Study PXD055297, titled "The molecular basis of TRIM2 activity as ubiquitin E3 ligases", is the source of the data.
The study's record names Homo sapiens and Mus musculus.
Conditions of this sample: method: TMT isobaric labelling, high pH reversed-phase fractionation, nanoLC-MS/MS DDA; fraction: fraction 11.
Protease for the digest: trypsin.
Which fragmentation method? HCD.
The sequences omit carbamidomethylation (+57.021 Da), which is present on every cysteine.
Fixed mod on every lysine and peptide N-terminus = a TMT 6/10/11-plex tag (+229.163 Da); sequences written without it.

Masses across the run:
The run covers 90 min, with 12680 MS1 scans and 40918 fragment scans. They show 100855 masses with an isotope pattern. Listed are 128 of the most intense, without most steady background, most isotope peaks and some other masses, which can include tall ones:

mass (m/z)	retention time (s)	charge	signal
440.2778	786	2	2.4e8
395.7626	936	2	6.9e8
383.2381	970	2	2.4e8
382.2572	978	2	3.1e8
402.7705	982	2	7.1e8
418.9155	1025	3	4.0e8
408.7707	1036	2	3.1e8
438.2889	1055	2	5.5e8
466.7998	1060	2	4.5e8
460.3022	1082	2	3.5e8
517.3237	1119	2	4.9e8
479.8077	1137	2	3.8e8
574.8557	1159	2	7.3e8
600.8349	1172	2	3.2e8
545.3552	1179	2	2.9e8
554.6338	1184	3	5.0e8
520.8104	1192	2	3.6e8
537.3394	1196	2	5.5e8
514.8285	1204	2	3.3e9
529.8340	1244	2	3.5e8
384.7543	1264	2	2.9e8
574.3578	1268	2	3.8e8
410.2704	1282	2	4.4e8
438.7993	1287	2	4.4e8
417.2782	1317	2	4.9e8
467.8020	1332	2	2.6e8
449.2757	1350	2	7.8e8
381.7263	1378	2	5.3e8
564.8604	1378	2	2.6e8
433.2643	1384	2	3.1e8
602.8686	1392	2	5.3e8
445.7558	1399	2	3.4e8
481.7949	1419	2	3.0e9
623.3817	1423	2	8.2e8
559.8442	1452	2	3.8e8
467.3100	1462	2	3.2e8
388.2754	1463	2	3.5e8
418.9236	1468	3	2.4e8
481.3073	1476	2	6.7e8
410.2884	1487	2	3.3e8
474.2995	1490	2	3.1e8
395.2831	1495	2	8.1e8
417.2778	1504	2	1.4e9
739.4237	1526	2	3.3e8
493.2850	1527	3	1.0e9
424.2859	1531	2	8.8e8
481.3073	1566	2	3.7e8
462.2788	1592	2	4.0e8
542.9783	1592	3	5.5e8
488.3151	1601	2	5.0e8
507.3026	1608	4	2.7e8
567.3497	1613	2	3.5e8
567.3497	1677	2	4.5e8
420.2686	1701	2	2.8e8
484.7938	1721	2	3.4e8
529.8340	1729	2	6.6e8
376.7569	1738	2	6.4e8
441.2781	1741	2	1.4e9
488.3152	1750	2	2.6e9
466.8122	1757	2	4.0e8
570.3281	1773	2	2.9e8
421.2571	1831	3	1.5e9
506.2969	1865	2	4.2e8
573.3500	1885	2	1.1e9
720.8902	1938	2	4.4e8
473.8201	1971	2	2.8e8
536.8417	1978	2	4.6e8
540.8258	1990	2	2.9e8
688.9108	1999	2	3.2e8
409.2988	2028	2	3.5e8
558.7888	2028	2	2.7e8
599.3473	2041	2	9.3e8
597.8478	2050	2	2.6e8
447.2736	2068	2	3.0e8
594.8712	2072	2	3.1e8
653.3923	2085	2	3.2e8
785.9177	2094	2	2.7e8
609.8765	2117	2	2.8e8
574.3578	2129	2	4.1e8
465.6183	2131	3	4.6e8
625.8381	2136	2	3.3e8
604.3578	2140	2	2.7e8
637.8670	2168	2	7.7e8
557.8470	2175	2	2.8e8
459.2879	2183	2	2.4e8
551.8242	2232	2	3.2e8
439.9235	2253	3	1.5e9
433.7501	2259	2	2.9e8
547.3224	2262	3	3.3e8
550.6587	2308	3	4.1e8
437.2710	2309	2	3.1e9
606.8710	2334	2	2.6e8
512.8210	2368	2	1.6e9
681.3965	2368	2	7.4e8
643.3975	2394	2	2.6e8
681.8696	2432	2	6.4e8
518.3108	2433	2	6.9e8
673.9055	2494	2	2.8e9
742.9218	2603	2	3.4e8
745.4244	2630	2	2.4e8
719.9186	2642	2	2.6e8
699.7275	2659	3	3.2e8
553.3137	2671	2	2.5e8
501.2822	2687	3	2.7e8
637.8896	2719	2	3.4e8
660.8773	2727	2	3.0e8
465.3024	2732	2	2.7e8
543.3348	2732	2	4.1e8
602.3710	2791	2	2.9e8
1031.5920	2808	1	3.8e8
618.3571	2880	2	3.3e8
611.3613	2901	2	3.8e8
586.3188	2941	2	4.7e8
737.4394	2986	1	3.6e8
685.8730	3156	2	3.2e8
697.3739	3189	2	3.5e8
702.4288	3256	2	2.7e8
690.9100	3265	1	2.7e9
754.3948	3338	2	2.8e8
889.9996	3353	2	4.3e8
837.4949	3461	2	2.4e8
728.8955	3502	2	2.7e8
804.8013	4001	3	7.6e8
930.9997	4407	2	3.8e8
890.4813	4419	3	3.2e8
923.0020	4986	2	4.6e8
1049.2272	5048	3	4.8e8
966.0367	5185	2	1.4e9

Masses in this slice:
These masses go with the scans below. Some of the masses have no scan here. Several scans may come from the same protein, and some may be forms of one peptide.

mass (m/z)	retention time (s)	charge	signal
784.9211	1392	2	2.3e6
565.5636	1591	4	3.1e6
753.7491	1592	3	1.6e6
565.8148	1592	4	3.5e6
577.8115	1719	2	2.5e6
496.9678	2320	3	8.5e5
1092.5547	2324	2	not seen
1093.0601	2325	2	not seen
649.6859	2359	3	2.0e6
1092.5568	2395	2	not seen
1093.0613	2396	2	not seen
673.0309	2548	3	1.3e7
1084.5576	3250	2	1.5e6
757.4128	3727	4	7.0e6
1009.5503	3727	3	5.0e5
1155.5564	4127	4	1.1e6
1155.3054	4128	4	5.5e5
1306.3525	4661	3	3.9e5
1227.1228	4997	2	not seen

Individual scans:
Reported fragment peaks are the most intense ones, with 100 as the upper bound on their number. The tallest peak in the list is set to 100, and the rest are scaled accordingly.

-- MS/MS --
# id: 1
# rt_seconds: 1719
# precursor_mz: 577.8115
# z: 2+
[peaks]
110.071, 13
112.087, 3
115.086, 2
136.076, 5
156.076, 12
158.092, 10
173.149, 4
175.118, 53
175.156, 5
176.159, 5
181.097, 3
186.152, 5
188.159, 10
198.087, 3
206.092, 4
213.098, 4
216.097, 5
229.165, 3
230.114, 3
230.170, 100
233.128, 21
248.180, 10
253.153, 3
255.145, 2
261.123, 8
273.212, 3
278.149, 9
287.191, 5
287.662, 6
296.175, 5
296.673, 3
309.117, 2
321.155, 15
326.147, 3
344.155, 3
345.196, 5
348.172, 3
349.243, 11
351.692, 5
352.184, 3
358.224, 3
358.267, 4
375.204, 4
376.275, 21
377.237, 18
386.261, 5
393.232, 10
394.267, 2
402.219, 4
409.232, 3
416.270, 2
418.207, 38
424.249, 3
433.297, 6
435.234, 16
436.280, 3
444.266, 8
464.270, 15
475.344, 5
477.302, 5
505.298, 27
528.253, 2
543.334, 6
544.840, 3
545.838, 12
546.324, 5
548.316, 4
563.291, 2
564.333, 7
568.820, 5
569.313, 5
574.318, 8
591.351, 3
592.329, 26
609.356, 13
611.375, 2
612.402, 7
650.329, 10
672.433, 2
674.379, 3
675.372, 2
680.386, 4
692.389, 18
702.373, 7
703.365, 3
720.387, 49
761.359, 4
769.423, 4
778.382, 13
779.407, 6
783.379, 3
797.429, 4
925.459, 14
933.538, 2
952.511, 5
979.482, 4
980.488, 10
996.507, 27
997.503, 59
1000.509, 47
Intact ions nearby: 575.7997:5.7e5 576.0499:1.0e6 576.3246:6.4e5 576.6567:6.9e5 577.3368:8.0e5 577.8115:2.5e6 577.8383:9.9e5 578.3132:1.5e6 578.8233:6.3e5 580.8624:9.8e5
Candidate peptides:
  FQSQPYR, probability 0.99
Protein: Tetratricopeptide repeat protein 4 (Ttc4, Q8R3H9)
Fragment annotation: 175.118 y(1) | 435.234 y(3) | 563.291 y(4) | 650.329 y(5) | 778.382 y(6) | 377.237 b(1) | 505.298 b(2) | 592.329 b(3) | 720.387 b(4) | 158.092 y(1)-NH3 | 321.155 y(2)-NH3 | 418.207 y(3)-NH3 | 761.359 y(6)-NH3 | 574.318 b(3)-H2O | 702.373 b(4)-H2O | 703.365 b(4)-NH3 | 349.243 a(1) | 477.302 a(2) | 564.333 a(3) | 692.389 a(4) | 326.147 int QSQ-H2O | 344.155 int QSQ | 112.087 immonium R-NH3 | 136.076 immonium Y | 230.170 intact tag

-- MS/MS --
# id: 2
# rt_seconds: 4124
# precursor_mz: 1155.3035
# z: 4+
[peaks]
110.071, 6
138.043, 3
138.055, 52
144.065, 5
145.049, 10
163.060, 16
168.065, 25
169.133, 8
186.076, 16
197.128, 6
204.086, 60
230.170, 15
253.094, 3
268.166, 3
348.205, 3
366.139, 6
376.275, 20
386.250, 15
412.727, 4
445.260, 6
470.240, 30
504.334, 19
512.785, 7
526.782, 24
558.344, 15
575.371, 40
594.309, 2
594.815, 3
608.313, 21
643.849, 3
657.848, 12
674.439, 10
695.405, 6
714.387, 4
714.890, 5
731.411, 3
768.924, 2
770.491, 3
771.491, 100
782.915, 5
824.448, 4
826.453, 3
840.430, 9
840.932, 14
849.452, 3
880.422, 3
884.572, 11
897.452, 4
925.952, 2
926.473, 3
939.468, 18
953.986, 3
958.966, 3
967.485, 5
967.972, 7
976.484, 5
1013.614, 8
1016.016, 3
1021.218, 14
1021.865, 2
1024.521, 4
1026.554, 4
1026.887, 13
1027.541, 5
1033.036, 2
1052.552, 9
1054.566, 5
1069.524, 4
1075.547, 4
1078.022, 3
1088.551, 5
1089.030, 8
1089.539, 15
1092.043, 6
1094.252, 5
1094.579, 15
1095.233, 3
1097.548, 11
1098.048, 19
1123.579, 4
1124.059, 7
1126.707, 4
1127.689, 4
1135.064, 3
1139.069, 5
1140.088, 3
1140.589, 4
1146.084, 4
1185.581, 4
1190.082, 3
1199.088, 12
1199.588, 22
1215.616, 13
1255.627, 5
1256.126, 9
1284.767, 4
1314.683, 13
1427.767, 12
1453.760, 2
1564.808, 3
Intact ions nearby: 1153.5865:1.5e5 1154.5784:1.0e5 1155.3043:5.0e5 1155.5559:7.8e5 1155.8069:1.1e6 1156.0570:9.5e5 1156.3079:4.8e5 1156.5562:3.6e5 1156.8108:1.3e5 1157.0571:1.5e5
Candidate peptides:
  GSALHEDIYVLHDN[Glycan:HexNAc2Hex7]GTLEIPVAQK, probability 0.90
Protein: Neuronal cell adhesion molecule (Nrcam, Q810U4)
Fragment annotation: 376.275 y(1) | 504.334 y(2) | 575.371 y(3) | 674.439 y(4) | 771.491 y(5) | 386.250 y(5)++ | 884.572 y(6) | 1013.614 y(7) | 1126.707 y(8) | 1284.767 y(10) | 445.260 b(3) | 558.344 b(4) | 695.405 b(5) | 348.205 b(5)++ | 824.448 b(6) | 412.727 b(6)++ | 939.468 b(7) | 470.240 b(7)++ | 1052.552 b(8) | 526.782 b(8)++ | 1215.616 b(9) | 608.313 b(9)++ | 1314.683 b(10) | 657.848 b(10)++ | 1427.767 b(11) | 714.387 b(11)++ | 1564.808 b(12) | 782.915 b(12)++ | 840.430 b(13)++ | 897.452 b(14)++ | 925.952 b(15)++ | 976.484 b(16)++ | 1033.036 b(17)++ | 1097.548 b(18)++ | 967.485 b(16)-H2O++ | 967.972 b(16)-NH3++ | 1024.521 b(17)-NH3++ | 1088.551 b(18)-H2O++ | 1089.030 b(18)-NH3++ | 138.055 oxonium HexNAc fragment | 144.065 oxonium HexNAc fragment | 168.065 oxonium HexNAc-2H2O | 186.076 oxonium HexNAc-H2O | 204.086 oxonium HexNAc | 366.139 oxonium HexHexNAc | 1026.554 Y0+++ | 1094.252 Y1+++ | 169.133 int PV-CO | 197.128 int PV | 253.094 int HD | 268.166 int PVA | 110.071 immonium H | 230.170 intact tag | 714.890 b(11)++ isotope | 840.932 b(13)++ isotope | 1026.887 Y0+++ isotope | 1089.539 b(18)-NH3++ isotope | 1094.579 Y1+++ isotope | 1098.048 b(18)++ isotope

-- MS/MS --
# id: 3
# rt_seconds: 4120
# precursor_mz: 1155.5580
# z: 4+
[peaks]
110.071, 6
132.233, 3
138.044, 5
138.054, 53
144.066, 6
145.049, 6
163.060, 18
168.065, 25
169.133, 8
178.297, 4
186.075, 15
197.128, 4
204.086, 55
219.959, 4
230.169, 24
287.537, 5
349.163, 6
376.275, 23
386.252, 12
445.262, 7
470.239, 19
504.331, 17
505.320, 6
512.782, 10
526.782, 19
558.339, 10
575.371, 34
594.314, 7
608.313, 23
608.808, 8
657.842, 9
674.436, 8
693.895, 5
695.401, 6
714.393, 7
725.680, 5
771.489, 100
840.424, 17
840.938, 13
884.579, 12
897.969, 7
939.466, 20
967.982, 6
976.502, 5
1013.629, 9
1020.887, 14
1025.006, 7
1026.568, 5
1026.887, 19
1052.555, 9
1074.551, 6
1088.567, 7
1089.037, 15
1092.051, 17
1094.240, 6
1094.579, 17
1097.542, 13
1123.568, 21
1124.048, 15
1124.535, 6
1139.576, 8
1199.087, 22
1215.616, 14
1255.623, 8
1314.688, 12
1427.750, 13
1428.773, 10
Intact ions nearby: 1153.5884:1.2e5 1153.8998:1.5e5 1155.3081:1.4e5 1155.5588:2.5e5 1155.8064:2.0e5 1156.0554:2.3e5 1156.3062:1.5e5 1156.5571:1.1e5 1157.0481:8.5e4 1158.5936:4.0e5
Candidate peptides:
  GSALHEDIYVLHDN[Glycan:HexNAc2Hex7]GTLEIPVAQK as its M+1 isotope, probability 0.90
Protein: Neuronal cell adhesion molecule (Nrcam, Q810U4)
Fragment annotation: 376.275 y(1) | 504.331 y(2) | 575.371 y(3) | 674.436 y(4) | 771.489 y(5) | 386.252 y(5)++ | 884.579 y(6) | 1013.629 y(7) | 445.262 b(3) | 558.339 b(4) | 695.401 b(5) | 939.466 b(7) | 470.239 b(7)++ | 1052.555 b(8) | 526.782 b(8)++ | 1215.616 b(9) | 608.313 b(9)++ | 1314.688 b(10) | 657.842 b(10)++ | 1427.750 b(11) | 714.393 b(11)++ | 840.424 b(13)++ | 976.502 b(16)++ | 1097.542 b(18)++ | 967.982 b(16)-NH3++ | 1088.567 b(18)-H2O++ | 1089.037 b(18)-NH3++ | 138.054 oxonium HexNAc fragment | 144.066 oxonium HexNAc fragment | 168.065 oxonium HexNAc-2H2O | 186.075 oxonium HexNAc-H2O | 204.086 oxonium HexNAc | 1026.568 Y0+++ | 1094.240 Y1+++ | 169.133 int PV-CO | 197.128 int PV | 110.071 immonium H | 230.169 intact tag | 1094.579 Y1+++ isotope

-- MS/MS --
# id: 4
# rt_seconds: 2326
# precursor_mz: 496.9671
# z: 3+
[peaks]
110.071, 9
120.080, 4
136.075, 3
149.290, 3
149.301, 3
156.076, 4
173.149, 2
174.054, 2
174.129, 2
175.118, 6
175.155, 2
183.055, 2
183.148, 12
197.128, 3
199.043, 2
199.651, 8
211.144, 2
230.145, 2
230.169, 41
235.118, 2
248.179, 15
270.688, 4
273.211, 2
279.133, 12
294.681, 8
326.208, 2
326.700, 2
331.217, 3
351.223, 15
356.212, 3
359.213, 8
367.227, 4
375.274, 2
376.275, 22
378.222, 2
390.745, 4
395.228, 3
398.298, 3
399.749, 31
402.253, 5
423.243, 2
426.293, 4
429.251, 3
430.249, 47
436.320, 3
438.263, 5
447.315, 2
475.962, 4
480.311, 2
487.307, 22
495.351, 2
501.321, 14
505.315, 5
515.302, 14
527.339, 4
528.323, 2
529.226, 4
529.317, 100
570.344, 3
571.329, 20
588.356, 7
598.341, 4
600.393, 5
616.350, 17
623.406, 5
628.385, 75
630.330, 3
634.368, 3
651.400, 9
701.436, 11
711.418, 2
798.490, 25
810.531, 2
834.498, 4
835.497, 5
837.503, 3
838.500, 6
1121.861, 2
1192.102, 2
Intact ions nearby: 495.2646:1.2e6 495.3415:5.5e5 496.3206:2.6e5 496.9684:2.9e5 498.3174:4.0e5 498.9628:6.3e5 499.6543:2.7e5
Candidate peptides: not identified

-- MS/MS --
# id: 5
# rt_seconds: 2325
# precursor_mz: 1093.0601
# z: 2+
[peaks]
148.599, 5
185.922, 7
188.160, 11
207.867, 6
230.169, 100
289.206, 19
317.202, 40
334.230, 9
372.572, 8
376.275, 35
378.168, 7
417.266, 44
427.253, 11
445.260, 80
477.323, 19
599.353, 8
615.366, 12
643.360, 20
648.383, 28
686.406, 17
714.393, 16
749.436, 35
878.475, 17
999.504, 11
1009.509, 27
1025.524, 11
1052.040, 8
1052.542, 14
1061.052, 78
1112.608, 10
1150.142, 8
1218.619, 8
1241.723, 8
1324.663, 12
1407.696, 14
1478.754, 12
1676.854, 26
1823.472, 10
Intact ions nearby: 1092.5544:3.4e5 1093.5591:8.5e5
Candidate peptides:
  SQPTAM[Oxidation]NSIMETGNTK as its M+1 isotope, probability 0.90
  SQPTAMNSIM[Oxidation]ETGNTK as its M+1 isotope, probability 0.05
The peaks do not settle the modification site.
Protein: Pleiotropic regulator 1 (Plrg1, Q922V4)
Fragment annotation under the best match: 376.275 y(1) | 477.323 y(2) | 648.383 y(4) | 749.436 y(5) | 878.475 y(6) | 1009.509 y(7) | 317.202 b(1) | 445.260 b(2) | 643.360 b(4) | 714.393 b(5) | 427.253 b(2)-H2O | 289.206 a(1) | 417.266 a(2) | 615.366 a(4) | 686.406 a(5) | 230.169 intact tag

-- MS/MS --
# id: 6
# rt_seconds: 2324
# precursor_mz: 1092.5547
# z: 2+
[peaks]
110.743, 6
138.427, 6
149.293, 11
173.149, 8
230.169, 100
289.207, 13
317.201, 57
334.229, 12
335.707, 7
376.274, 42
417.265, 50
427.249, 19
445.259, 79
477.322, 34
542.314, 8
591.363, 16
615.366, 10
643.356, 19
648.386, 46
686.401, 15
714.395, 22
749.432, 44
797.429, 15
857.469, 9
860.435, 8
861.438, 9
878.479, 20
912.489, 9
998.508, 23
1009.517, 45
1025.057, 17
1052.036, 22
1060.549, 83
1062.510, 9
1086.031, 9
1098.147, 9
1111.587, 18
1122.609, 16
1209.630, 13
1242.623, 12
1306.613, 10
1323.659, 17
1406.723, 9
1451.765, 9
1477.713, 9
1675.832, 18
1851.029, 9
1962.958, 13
Candidate peptides:
  SQPTAM[Oxidation]NSIMETGNTK, probability 0.99
Protein: Pleiotropic regulator 1 (Plrg1, Q922V4)
Fragment annotation: 376.274 y(1) | 477.322 y(2) | 591.363 y(3) | 648.386 y(4) | 749.432 y(5) | 878.479 y(6) | 1009.517 y(7) | 1122.609 y(8) | 1209.630 y(9) | 1323.659 y(10) | 317.201 b(1) | 445.259 b(2) | 542.314 b(3) | 643.356 b(4) | 714.395 b(5) | 861.438 b(6) | 1062.510 b(8) | 1306.613 b(10) | 427.249 b(2)-H2O | 797.429 b(6)-CH4SO | 998.508 b(8)-CH4SO | 1111.587 b(9)-CH4SO | 1242.623 b(10)-CH4SO | 289.207 a(1) | 417.265 a(2) | 615.366 a(4) | 686.401 a(5) | 1060.549 precursor-CH4SO++ | 230.169 intact tag

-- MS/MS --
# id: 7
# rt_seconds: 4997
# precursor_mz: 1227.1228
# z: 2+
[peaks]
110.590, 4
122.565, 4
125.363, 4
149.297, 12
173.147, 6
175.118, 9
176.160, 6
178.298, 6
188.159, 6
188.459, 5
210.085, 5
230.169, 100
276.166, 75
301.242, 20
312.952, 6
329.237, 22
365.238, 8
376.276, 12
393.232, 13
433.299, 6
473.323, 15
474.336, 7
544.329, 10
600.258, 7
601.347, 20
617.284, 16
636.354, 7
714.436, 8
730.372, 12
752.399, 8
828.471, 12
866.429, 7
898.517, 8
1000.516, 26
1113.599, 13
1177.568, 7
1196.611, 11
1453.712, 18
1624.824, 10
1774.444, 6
Candidate peptides:
  VSQGLNGDLYFSNVLPEDTR, probability 0.90
Protein: Neuronal cell adhesion molecule (Nrcam, Q810U4)
Fragment annotation: 175.118 y(1) | 276.166 y(2) | 617.284 y(5) | 730.372 y(6) | 1177.568 y(10) | 1453.712 y(12) | 329.237 b(1) | 544.329 b(3) | 601.347 b(4) | 714.436 b(5) | 828.471 b(6) | 1000.516 b(8) | 1113.599 b(9) | 1624.824 b(13) | 600.258 y(5)-NH3 | 301.242 a(1) | 230.169 intact tag

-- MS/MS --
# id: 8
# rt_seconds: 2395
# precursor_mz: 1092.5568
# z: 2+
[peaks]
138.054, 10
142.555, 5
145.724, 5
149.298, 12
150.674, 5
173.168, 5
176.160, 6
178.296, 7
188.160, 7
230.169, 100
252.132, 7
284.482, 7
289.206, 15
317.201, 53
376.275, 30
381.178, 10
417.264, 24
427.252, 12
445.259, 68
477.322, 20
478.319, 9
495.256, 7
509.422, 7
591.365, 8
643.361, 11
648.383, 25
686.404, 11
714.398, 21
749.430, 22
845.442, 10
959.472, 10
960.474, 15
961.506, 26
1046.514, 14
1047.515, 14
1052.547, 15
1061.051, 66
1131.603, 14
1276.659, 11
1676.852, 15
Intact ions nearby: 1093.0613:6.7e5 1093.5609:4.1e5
Same precursor as scan 6. A modification may sit on another residue here, which would move the fragments between the two sites. The peaks in common include that scan's b(2), b(4), b(5), y(1), y(2), y(3), y(4) and y(5).
Candidate peptides:
  SQPTAMNSIM[Oxidation]ETGNTK, probability 0.99
Protein: Pleiotropic regulator 1 (Plrg1, Q922V4)
Fragment annotation: 376.275 y(1) | 477.322 y(2) | 591.365 y(3) | 648.383 y(4) | 749.430 y(5) | 317.201 b(1) | 445.259 b(2) | 643.361 b(4) | 714.398 b(5) | 845.442 b(6) | 959.472 b(7) | 1046.514 b(8) | 427.252 b(2)-H2O | 289.206 a(1) | 417.264 a(2) | 686.404 a(5) | 230.169 intact tag | 1047.515 b(8) isotope

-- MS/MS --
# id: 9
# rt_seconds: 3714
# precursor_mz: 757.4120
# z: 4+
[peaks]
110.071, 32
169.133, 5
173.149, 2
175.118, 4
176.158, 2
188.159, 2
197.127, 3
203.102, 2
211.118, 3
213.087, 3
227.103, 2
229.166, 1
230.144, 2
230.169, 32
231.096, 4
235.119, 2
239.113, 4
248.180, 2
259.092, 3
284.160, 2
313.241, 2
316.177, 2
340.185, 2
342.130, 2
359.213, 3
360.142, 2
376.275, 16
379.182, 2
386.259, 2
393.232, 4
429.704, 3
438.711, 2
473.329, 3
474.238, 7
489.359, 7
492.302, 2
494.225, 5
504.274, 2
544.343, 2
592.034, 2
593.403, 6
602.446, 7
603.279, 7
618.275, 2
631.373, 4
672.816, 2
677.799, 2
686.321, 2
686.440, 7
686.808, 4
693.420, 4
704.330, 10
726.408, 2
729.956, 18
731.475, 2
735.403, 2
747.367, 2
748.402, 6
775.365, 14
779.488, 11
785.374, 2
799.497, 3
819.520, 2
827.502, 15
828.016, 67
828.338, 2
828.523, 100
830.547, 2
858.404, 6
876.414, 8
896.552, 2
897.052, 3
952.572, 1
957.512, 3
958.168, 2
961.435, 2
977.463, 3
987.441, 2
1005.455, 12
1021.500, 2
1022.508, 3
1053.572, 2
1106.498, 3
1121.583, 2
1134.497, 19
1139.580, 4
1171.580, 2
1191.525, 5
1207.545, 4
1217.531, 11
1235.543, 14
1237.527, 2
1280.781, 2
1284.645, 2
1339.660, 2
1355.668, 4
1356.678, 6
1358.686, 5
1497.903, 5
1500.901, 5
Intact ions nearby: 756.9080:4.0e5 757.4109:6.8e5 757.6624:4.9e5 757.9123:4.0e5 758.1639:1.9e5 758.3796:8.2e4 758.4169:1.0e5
Candidate peptides:
  EDETATEETHPVSWKPEIIK, probability 0.99
Protein: Pleiotropic regulator 1 (Plrg1, Q922V4)
Fragment annotation: 376.275 y(1) | 489.359 y(2) | 602.446 y(3) | 593.403 y(6)++ | 686.440 y(7)++ | 729.956 y(8)++ | 779.488 y(9)++ | 828.016 y(10)++ | 896.552 y(11)++ | 359.213 b(1) | 474.238 b(2) | 603.279 b(3) | 704.330 b(4) | 775.365 b(5) | 876.414 b(6) | 1005.455 b(7) | 1134.497 b(8) | 1235.543 b(9) | 686.808 b(10)++ | 686.321 b(4)-H2O | 858.404 b(6)-H2O | 987.441 b(7)-H2O | 1217.531 b(9)-H2O | 677.799 b(10)-H2O++ | 1139.580 b(16)-H2O++ | 747.367 a(5) | 977.463 a(7) | 1106.498 a(8) | 1207.545 a(9) | 169.133 int PV-CO | 197.127 int PV | 203.102 int ET-CO | 211.118 int TH-CO | 213.087 int ET-H2O | 227.103 int PE | 231.096 int ET | 235.119 int HP | 239.113 int TH | 259.092 int EE | 284.160 int PVS | 340.185 int PEI | 342.130 int TEE-H2O | 360.142 int TEE | 544.343 int WK | 631.373 int SWK | 110.071 immonium H | 230.169 intact tag | 828.523 y(10)++ isotope | 897.052 y(11)++ isotope

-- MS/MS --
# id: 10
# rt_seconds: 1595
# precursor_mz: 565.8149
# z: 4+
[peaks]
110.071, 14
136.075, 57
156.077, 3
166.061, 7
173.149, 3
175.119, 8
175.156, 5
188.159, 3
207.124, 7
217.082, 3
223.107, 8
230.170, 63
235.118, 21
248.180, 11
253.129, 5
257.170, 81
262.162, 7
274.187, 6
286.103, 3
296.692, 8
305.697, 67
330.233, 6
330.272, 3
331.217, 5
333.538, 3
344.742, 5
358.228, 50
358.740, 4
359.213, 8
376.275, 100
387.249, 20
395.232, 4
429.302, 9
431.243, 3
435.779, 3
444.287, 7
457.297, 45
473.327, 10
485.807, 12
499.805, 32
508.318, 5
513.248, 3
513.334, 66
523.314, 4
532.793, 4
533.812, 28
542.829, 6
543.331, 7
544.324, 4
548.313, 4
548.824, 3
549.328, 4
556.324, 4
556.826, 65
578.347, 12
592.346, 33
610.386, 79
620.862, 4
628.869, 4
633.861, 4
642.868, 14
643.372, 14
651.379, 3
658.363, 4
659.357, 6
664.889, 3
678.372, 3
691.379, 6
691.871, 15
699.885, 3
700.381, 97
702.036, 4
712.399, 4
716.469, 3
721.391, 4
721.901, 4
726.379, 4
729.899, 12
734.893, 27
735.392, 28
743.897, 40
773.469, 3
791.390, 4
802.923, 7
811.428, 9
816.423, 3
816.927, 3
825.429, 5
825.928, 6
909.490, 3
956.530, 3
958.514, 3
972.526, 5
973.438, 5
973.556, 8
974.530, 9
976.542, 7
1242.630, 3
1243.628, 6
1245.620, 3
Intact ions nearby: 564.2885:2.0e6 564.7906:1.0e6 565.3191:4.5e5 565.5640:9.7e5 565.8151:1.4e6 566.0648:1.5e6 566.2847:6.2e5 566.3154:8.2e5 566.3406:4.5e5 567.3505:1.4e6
Candidate peptides:
  EKGPQNATDSYPHK as its M+1 isotope, probability 0.99
Protein: Pleiotropic regulator 1 (Plrg1, Q922V4)
Fragment annotation: 376.275 y(1) | 513.334 y(2) | 257.170 y(2)++ | 610.386 y(3) | 305.697 y(3)++ | 359.213 b(1) | 716.469 b(2) | 358.740 b(2)++ | 387.249 b(3)++ | 435.779 b(4)++ | 499.805 b(5)++ | 556.826 b(6)++ | 592.346 b(7)++ | 642.868 b(8)++ | 700.381 b(9)++ | 743.897 b(10)++ | 825.429 b(11)++ | 1243.628 y(9)-H2O | 548.313 b(6)-NH3++ | 633.861 b(8)-H2O++ | 691.379 b(9)-H2O++ | 691.871 b(9)-NH3++ | 734.893 b(10)-H2O++ | 816.423 b(11)-H2O++ | 331.217 a(1) | 207.124 int PH-CO | 217.082 int TD | 235.118 int PH | 110.071 immonium H | 136.075 immonium Y | 230.170 intact tag | 643.372 b(8)++ isotope | 735.392 b(10)-H2O++ isotope | 816.927 b(11)-H2O++ isotope | 825.928 b(11)++ isotope

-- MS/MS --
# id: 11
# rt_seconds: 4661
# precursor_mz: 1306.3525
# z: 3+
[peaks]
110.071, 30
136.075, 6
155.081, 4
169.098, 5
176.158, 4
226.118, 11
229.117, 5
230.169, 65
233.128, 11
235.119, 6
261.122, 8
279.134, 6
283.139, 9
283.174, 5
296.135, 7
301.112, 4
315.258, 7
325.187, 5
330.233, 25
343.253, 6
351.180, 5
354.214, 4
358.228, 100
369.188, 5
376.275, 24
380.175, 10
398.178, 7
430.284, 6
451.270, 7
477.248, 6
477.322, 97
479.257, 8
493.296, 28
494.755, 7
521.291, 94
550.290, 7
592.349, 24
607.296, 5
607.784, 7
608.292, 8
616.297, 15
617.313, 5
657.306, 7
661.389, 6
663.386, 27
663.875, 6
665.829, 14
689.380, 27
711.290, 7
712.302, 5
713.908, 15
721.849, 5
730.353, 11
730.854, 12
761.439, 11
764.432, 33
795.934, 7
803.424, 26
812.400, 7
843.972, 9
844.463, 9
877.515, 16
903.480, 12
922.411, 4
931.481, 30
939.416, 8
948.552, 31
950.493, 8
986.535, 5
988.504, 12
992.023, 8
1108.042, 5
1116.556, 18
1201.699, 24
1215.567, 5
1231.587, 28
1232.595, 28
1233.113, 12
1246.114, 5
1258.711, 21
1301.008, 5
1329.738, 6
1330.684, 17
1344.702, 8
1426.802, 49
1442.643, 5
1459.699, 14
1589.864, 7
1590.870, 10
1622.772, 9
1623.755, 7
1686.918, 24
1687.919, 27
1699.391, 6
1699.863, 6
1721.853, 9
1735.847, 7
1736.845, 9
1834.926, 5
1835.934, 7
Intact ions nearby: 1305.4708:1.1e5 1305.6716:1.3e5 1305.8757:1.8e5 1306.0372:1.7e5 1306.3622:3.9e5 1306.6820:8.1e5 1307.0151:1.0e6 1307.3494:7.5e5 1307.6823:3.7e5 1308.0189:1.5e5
Candidate peptides:
  QYPANQGQDVEYLVTGTHPYPAGPGVALTADTK, probability 0.90
Protein: Pleiotropic regulator 1 (Plrg1, Q922V4)
Fragment annotation: 376.275 y(1) | 477.322 y(2) | 592.349 y(3) | 663.386 y(4) | 764.432 y(5) | 877.515 y(6) | 948.552 y(7) | 1201.699 y(10) | 1258.711 y(11) | 1329.738 y(12) | 1426.802 y(13) | 713.908 y(13)++ | 1589.864 y(14) | 1686.918 y(15) | 843.972 y(15)++ | 358.228 b(1) | 521.291 b(2) | 689.380 b(4) | 803.424 b(5) | 931.481 b(6) | 988.504 b(7) | 1116.556 b(8) | 1231.587 b(9) | 1459.699 b(11) | 1622.772 b(12) | 1735.847 b(13) | 1834.926 b(14) | 1246.114 b(20)++ | 903.480 y(16)-H2O++ | 330.233 a(1) | 493.296 a(2) | 661.389 a(4) | 155.081 int GP | 169.098 int PA | 226.118 int PAG | 229.117 int VE | 233.128 int YP-CO | 235.119 int HP | 261.122 int YP | 283.139 int PAN | 296.135 int GTH | 301.112 int GQD | 325.187 int PGVA | 479.257 int PAGPGV | 110.071 immonium H | 136.075 immonium Y | 230.169 intact tag | 1232.595 b(9) isotope | 1590.870 y(14) isotope | 1687.919 y(15) isotope | 1736.845 b(13) isotope | 1835.934 b(14) isotope

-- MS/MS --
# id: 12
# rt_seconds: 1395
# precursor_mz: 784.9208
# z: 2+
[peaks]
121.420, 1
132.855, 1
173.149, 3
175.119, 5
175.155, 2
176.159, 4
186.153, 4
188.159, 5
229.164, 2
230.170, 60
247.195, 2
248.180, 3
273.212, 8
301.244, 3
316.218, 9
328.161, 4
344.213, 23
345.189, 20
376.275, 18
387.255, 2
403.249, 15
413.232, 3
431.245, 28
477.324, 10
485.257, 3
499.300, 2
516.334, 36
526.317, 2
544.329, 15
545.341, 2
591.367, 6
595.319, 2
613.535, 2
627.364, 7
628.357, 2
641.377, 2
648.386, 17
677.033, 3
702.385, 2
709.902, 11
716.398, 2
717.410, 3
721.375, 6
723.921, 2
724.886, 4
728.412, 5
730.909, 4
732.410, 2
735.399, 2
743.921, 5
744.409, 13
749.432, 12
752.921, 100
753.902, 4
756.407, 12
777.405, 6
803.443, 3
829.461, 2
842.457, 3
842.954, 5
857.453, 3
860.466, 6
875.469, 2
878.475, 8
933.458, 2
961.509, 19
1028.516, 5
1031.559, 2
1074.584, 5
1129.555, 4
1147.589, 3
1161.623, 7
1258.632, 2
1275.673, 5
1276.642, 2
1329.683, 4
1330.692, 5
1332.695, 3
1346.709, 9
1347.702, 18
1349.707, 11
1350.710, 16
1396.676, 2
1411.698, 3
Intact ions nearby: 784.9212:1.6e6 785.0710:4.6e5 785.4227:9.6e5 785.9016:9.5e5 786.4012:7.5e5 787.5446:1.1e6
Compared with scan 6, the neutral mass is about 615.27 Da lighter. The peaks in common include scan 6's y(1), y(2), y(3), y(4), y(5) and y(6).
Candidate peptides:
  NSIM[Oxidation]ETGNTK, probability 0.99
Protein: Pleiotropic regulator 1 (Plrg1, Q922V4)
Fragment annotation: 376.275 y(1) | 477.324 y(2) | 591.367 y(3) | 648.386 y(4) | 749.432 y(5) | 878.475 y(6) | 344.213 b(1) | 431.245 b(2) | 544.329 b(3) | 732.410 y(5)-NH3 | 860.466 y(6)-H2O | 961.509 y(7)-CH4SO | 1161.623 y(9)-CH4SO | 413.232 b(2)-H2O | 526.317 b(3)-H2O | 627.364 b(4)-CH4SO | 756.407 b(5)-CH4SO | 857.453 b(6)-CH4SO | 1028.516 b(8)-CH4SO | 316.218 a(1) | 403.249 a(2) | 516.334 a(3) | 752.921 precursor-CH4SO++ | 230.170 intact tag

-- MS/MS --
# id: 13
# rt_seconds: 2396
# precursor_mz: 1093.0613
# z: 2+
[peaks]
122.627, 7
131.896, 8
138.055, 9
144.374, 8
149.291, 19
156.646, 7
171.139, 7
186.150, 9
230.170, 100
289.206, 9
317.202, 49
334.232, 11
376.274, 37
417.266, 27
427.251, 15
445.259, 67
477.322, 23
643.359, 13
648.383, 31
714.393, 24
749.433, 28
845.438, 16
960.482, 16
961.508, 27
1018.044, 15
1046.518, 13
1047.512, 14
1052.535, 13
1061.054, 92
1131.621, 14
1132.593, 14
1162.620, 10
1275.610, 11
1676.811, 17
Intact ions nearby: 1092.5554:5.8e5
Candidate peptides:
  SQPTAMNSIM[Oxidation]ETGNTK as its M+1 isotope, probability 0.99
Protein: Pleiotropic regulator 1 (Plrg1, Q922V4)
Fragment annotation: 376.274 y(1) | 477.322 y(2) | 648.383 y(4) | 749.433 y(5) | 317.202 b(1) | 445.259 b(2) | 643.359 b(4) | 714.393 b(5) | 845.438 b(6) | 1046.518 b(8) | 961.508 y(7)-CH4SO | 427.251 b(2)-H2O | 289.206 a(1) | 417.266 a(2) | 230.170 intact tag | 1047.512 b(8) isotope

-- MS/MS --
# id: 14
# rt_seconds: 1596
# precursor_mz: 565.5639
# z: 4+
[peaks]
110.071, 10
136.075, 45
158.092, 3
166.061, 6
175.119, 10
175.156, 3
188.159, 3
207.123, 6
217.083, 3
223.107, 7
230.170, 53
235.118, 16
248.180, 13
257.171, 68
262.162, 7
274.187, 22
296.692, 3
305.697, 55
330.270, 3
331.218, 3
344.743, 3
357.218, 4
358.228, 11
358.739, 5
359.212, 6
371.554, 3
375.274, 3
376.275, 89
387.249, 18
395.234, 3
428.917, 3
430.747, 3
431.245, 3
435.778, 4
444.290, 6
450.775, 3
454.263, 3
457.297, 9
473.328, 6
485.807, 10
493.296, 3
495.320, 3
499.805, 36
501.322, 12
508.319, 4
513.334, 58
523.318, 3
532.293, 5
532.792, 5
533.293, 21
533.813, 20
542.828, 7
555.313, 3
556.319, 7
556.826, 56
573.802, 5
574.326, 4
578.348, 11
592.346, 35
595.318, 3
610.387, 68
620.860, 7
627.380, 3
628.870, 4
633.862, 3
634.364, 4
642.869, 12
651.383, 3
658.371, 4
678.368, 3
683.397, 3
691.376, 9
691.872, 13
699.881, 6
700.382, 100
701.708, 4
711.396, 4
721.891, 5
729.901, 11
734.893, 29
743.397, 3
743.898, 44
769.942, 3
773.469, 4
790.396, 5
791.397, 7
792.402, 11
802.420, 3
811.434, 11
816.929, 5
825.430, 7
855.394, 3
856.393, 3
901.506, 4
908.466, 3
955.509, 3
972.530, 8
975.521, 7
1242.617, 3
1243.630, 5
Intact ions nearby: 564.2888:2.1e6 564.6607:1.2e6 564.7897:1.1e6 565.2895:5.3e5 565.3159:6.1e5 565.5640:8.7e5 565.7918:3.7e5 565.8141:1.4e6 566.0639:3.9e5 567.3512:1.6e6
Candidate peptides:
  EKGPQNATDSYPHK, probability 0.99
Protein: Pleiotropic regulator 1 (Plrg1, Q922V4)
Fragment annotation: 376.275 y(1) | 513.334 y(2) | 257.171 y(2)++ | 610.387 y(3) | 305.697 y(3)++ | 430.747 y(5)++ | 359.212 b(1) | 358.739 b(2)++ | 387.249 b(3)++ | 435.778 b(4)++ | 499.805 b(5)++ | 556.826 b(6)++ | 592.346 b(7)++ | 642.869 b(8)++ | 700.382 b(9)++ | 743.898 b(10)++ | 825.430 b(11)++ | 495.320 y(2)-H2O | 1243.630 y(9)-H2O | 633.862 b(8)-H2O++ | 691.376 b(9)-H2O++ | 691.872 b(9)-NH3++ | 734.893 b(10)-H2O++ | 331.218 a(1) | 207.123 int PH-CO | 217.083 int TD | 235.118 int PH | 110.071 immonium H | 136.075 immonium Y | 230.170 intact tag | 431.245 y(5)++ isotope | 634.364 b(8)-H2O++ isotope

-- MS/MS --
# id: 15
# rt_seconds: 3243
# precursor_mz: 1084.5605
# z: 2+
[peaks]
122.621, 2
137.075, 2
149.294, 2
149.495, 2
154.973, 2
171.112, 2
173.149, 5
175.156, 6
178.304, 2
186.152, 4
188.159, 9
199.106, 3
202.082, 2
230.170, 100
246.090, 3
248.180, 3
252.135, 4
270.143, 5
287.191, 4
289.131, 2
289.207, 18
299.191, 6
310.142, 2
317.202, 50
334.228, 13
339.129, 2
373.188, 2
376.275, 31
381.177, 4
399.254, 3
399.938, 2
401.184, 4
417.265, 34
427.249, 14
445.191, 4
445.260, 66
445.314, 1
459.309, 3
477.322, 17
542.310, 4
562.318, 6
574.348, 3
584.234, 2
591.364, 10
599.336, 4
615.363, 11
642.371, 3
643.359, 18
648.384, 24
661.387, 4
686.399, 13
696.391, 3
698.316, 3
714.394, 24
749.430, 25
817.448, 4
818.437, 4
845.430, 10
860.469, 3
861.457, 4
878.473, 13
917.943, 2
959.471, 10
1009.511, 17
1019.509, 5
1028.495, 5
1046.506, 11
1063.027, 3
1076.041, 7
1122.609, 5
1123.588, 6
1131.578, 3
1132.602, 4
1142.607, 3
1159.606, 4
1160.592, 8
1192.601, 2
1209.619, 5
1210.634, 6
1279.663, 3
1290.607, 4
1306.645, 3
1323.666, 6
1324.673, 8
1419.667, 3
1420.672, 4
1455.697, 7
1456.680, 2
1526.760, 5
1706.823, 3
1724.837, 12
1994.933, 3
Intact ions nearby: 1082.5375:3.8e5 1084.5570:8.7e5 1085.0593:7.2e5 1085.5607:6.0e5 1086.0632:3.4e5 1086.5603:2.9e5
Against scan 6, the neutral mass is about 15.99 Da lighter. Shared peaks include scan 6's y(3), y(4), y(5), y(6), y(7), y(8), y(9) and y(10). Moved by the same mass: that scan's b(6) to 845.430, b(8) to 1046.506, b(10) to 1290.607.
Candidate peptides:
  SQPTAMNSIMETGNTK, probability 0.99
Protein: Pleiotropic regulator 1 (Plrg1, Q922V4)
Fragment annotation: 376.275 y(1) | 477.322 y(2) | 591.364 y(3) | 648.384 y(4) | 749.430 y(5) | 878.473 y(6) | 1009.511 y(7) | 1122.609 y(8) | 1209.619 y(9) | 1323.666 y(10) | 317.202 b(1) | 445.260 b(2) | 542.310 b(3) | 643.359 b(4) | 714.394 b(5) | 845.430 b(6) | 959.471 b(7) | 1046.506 b(8) | 1159.606 b(9) | 1290.607 b(10) | 1419.667 b(11) | 459.309 y(2)-H2O | 574.348 y(3)-NH3 | 860.469 y(6)-H2O | 861.457 y(6)-NH3 | 1192.601 y(9)-NH3 | 1306.645 y(10)-NH3 | 1706.823 y(14)-NH3 | 917.943 y(15)-NH3++ | 427.249 b(2)-H2O | 696.391 b(5)-H2O | 1028.495 b(8)-H2O | 289.207 a(1) | 417.265 a(2) | 615.363 a(4) | 686.399 a(5) | 1076.041 precursor-NH3++ | 171.112 int PT-CO | 199.106 int PT | 202.082 int NS | 246.090 int MN | 252.135 int PTA-H2O | 270.143 int PTA | 401.184 int PTAM | 230.170 intact tag | 1324.673 y(10) isotope | 1420.672 b(11) isotope

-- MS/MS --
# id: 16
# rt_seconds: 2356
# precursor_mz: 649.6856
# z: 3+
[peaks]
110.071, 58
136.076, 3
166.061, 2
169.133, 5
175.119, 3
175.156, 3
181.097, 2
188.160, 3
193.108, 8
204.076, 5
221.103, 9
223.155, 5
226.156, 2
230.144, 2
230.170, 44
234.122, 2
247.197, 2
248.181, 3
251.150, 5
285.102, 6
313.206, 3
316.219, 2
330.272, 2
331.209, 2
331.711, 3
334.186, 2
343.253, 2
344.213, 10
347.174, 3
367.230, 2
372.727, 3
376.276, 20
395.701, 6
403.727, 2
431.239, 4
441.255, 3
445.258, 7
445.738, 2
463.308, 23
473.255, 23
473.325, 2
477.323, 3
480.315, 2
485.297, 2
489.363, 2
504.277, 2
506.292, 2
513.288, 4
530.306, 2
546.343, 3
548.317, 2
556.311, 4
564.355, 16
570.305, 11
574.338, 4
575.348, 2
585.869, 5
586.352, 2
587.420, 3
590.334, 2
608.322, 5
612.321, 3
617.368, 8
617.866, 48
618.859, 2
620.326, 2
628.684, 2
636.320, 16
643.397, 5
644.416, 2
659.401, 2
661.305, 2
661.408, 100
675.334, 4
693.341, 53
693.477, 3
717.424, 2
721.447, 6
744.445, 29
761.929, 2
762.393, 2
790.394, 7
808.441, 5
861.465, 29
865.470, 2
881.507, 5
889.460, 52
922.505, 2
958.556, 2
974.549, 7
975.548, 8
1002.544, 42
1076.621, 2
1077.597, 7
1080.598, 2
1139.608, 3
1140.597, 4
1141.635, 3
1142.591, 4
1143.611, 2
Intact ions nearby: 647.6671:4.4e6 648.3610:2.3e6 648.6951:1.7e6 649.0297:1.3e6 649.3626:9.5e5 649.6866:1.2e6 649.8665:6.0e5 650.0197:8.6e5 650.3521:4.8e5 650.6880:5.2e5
Candidate peptides:
  NEYGPVLHM[Oxidation]PTSK, probability 0.99
Protein: Pleiotropic regulator 1 (Plrg1, Q922V4)
Fragment annotation: 376.276 y(1) | 463.308 y(2) | 564.355 y(3) | 661.408 y(4) | 331.209 y(4)++ | 808.441 y(5) | 344.213 b(1) | 473.255 b(2) | 636.320 b(3) | 693.341 b(4) | 790.394 b(5) | 889.460 b(6) | 1002.544 b(7) | 1139.608 b(8) | 570.305 b(8)++ | 223.155 y(2)-H2O++ | 546.343 y(3)-H2O | 643.397 y(4)-H2O | 744.445 y(5)-CH4SO | 881.507 y(6)-CH4SO | 675.334 b(4)-H2O | 316.219 a(1) | 445.258 a(2) | 608.322 a(3) | 762.393 a(5) | 861.465 a(6) | 974.549 a(7) | 251.150 int LH | 285.102 int HM[Oxidation] | 110.071 immonium H | 136.076 immonium Y | 230.170 intact tag | 975.548 a(7) isotope

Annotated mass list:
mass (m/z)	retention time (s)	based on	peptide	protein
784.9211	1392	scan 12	NSIM[Oxidation]ETGNTK	Plrg1
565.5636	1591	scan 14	EKGPQNATDSYPHK	Plrg1
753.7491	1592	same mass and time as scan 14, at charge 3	EKGPQNATDSYPHK	Plrg1
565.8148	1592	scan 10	EKGPQNATDSYPHK as its M+1 isotope	Plrg1
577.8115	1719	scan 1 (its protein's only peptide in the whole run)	FQSQPYR	Ttc4 (rests on one peptide)
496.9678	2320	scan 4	unassigned	-
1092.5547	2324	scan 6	SQPTAM[Oxidation]NSIMETGNTK	Plrg1
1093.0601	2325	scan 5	SQPTAM[Oxidation]NSIMETGNTK as its M+1 isotope (site uncertain)	Plrg1
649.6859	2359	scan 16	NEYGPVLHM[Oxidation]PTSK	Plrg1
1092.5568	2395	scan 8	SQPTAMNSIM[Oxidation]ETGNTK	Plrg1
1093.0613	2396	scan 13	SQPTAMNSIM[Oxidation]ETGNTK as its M+1 isotope	Plrg1
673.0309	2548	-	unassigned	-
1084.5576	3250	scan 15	SQPTAMNSIMETGNTK	Plrg1
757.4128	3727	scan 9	EDETATEETHPVSWKPEIIK	Plrg1
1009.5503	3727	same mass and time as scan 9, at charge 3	EDETATEETHPVSWKPEIIK	Plrg1
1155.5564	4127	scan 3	GSALHEDIYVLHDN[Glycan:HexNAc2Hex7]GTLEIPVAQK as its M+1 isotope	Nrcam
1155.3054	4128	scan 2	GSALHEDIYVLHDN[Glycan:HexNAc2Hex7]GTLEIPVAQK	Nrcam
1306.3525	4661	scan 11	QYPANQGQDVEYLVTGTHPYPAGPGVALTADTK	Plrg1
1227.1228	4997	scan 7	VSQGLNGDLYFSNVLPEDTR	Nrcam

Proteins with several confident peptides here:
- Scans 2, 3 and 7: 2 peptides of Neuronal cell adhesion molecule (Nrcam, Q810U4). These scans cover residues 188-207 and 488-511 of its 1256 residues.
- Scans 5, 6, 8, 9, 10, 11, 12, 13, 14, 15 and 16: 6 peptides of Pleiotropic regulator 1 (Plrg1, Q922V4). These scans cover residues 50-62, 67-113, 157-172 and 490-509 of its 513 residues.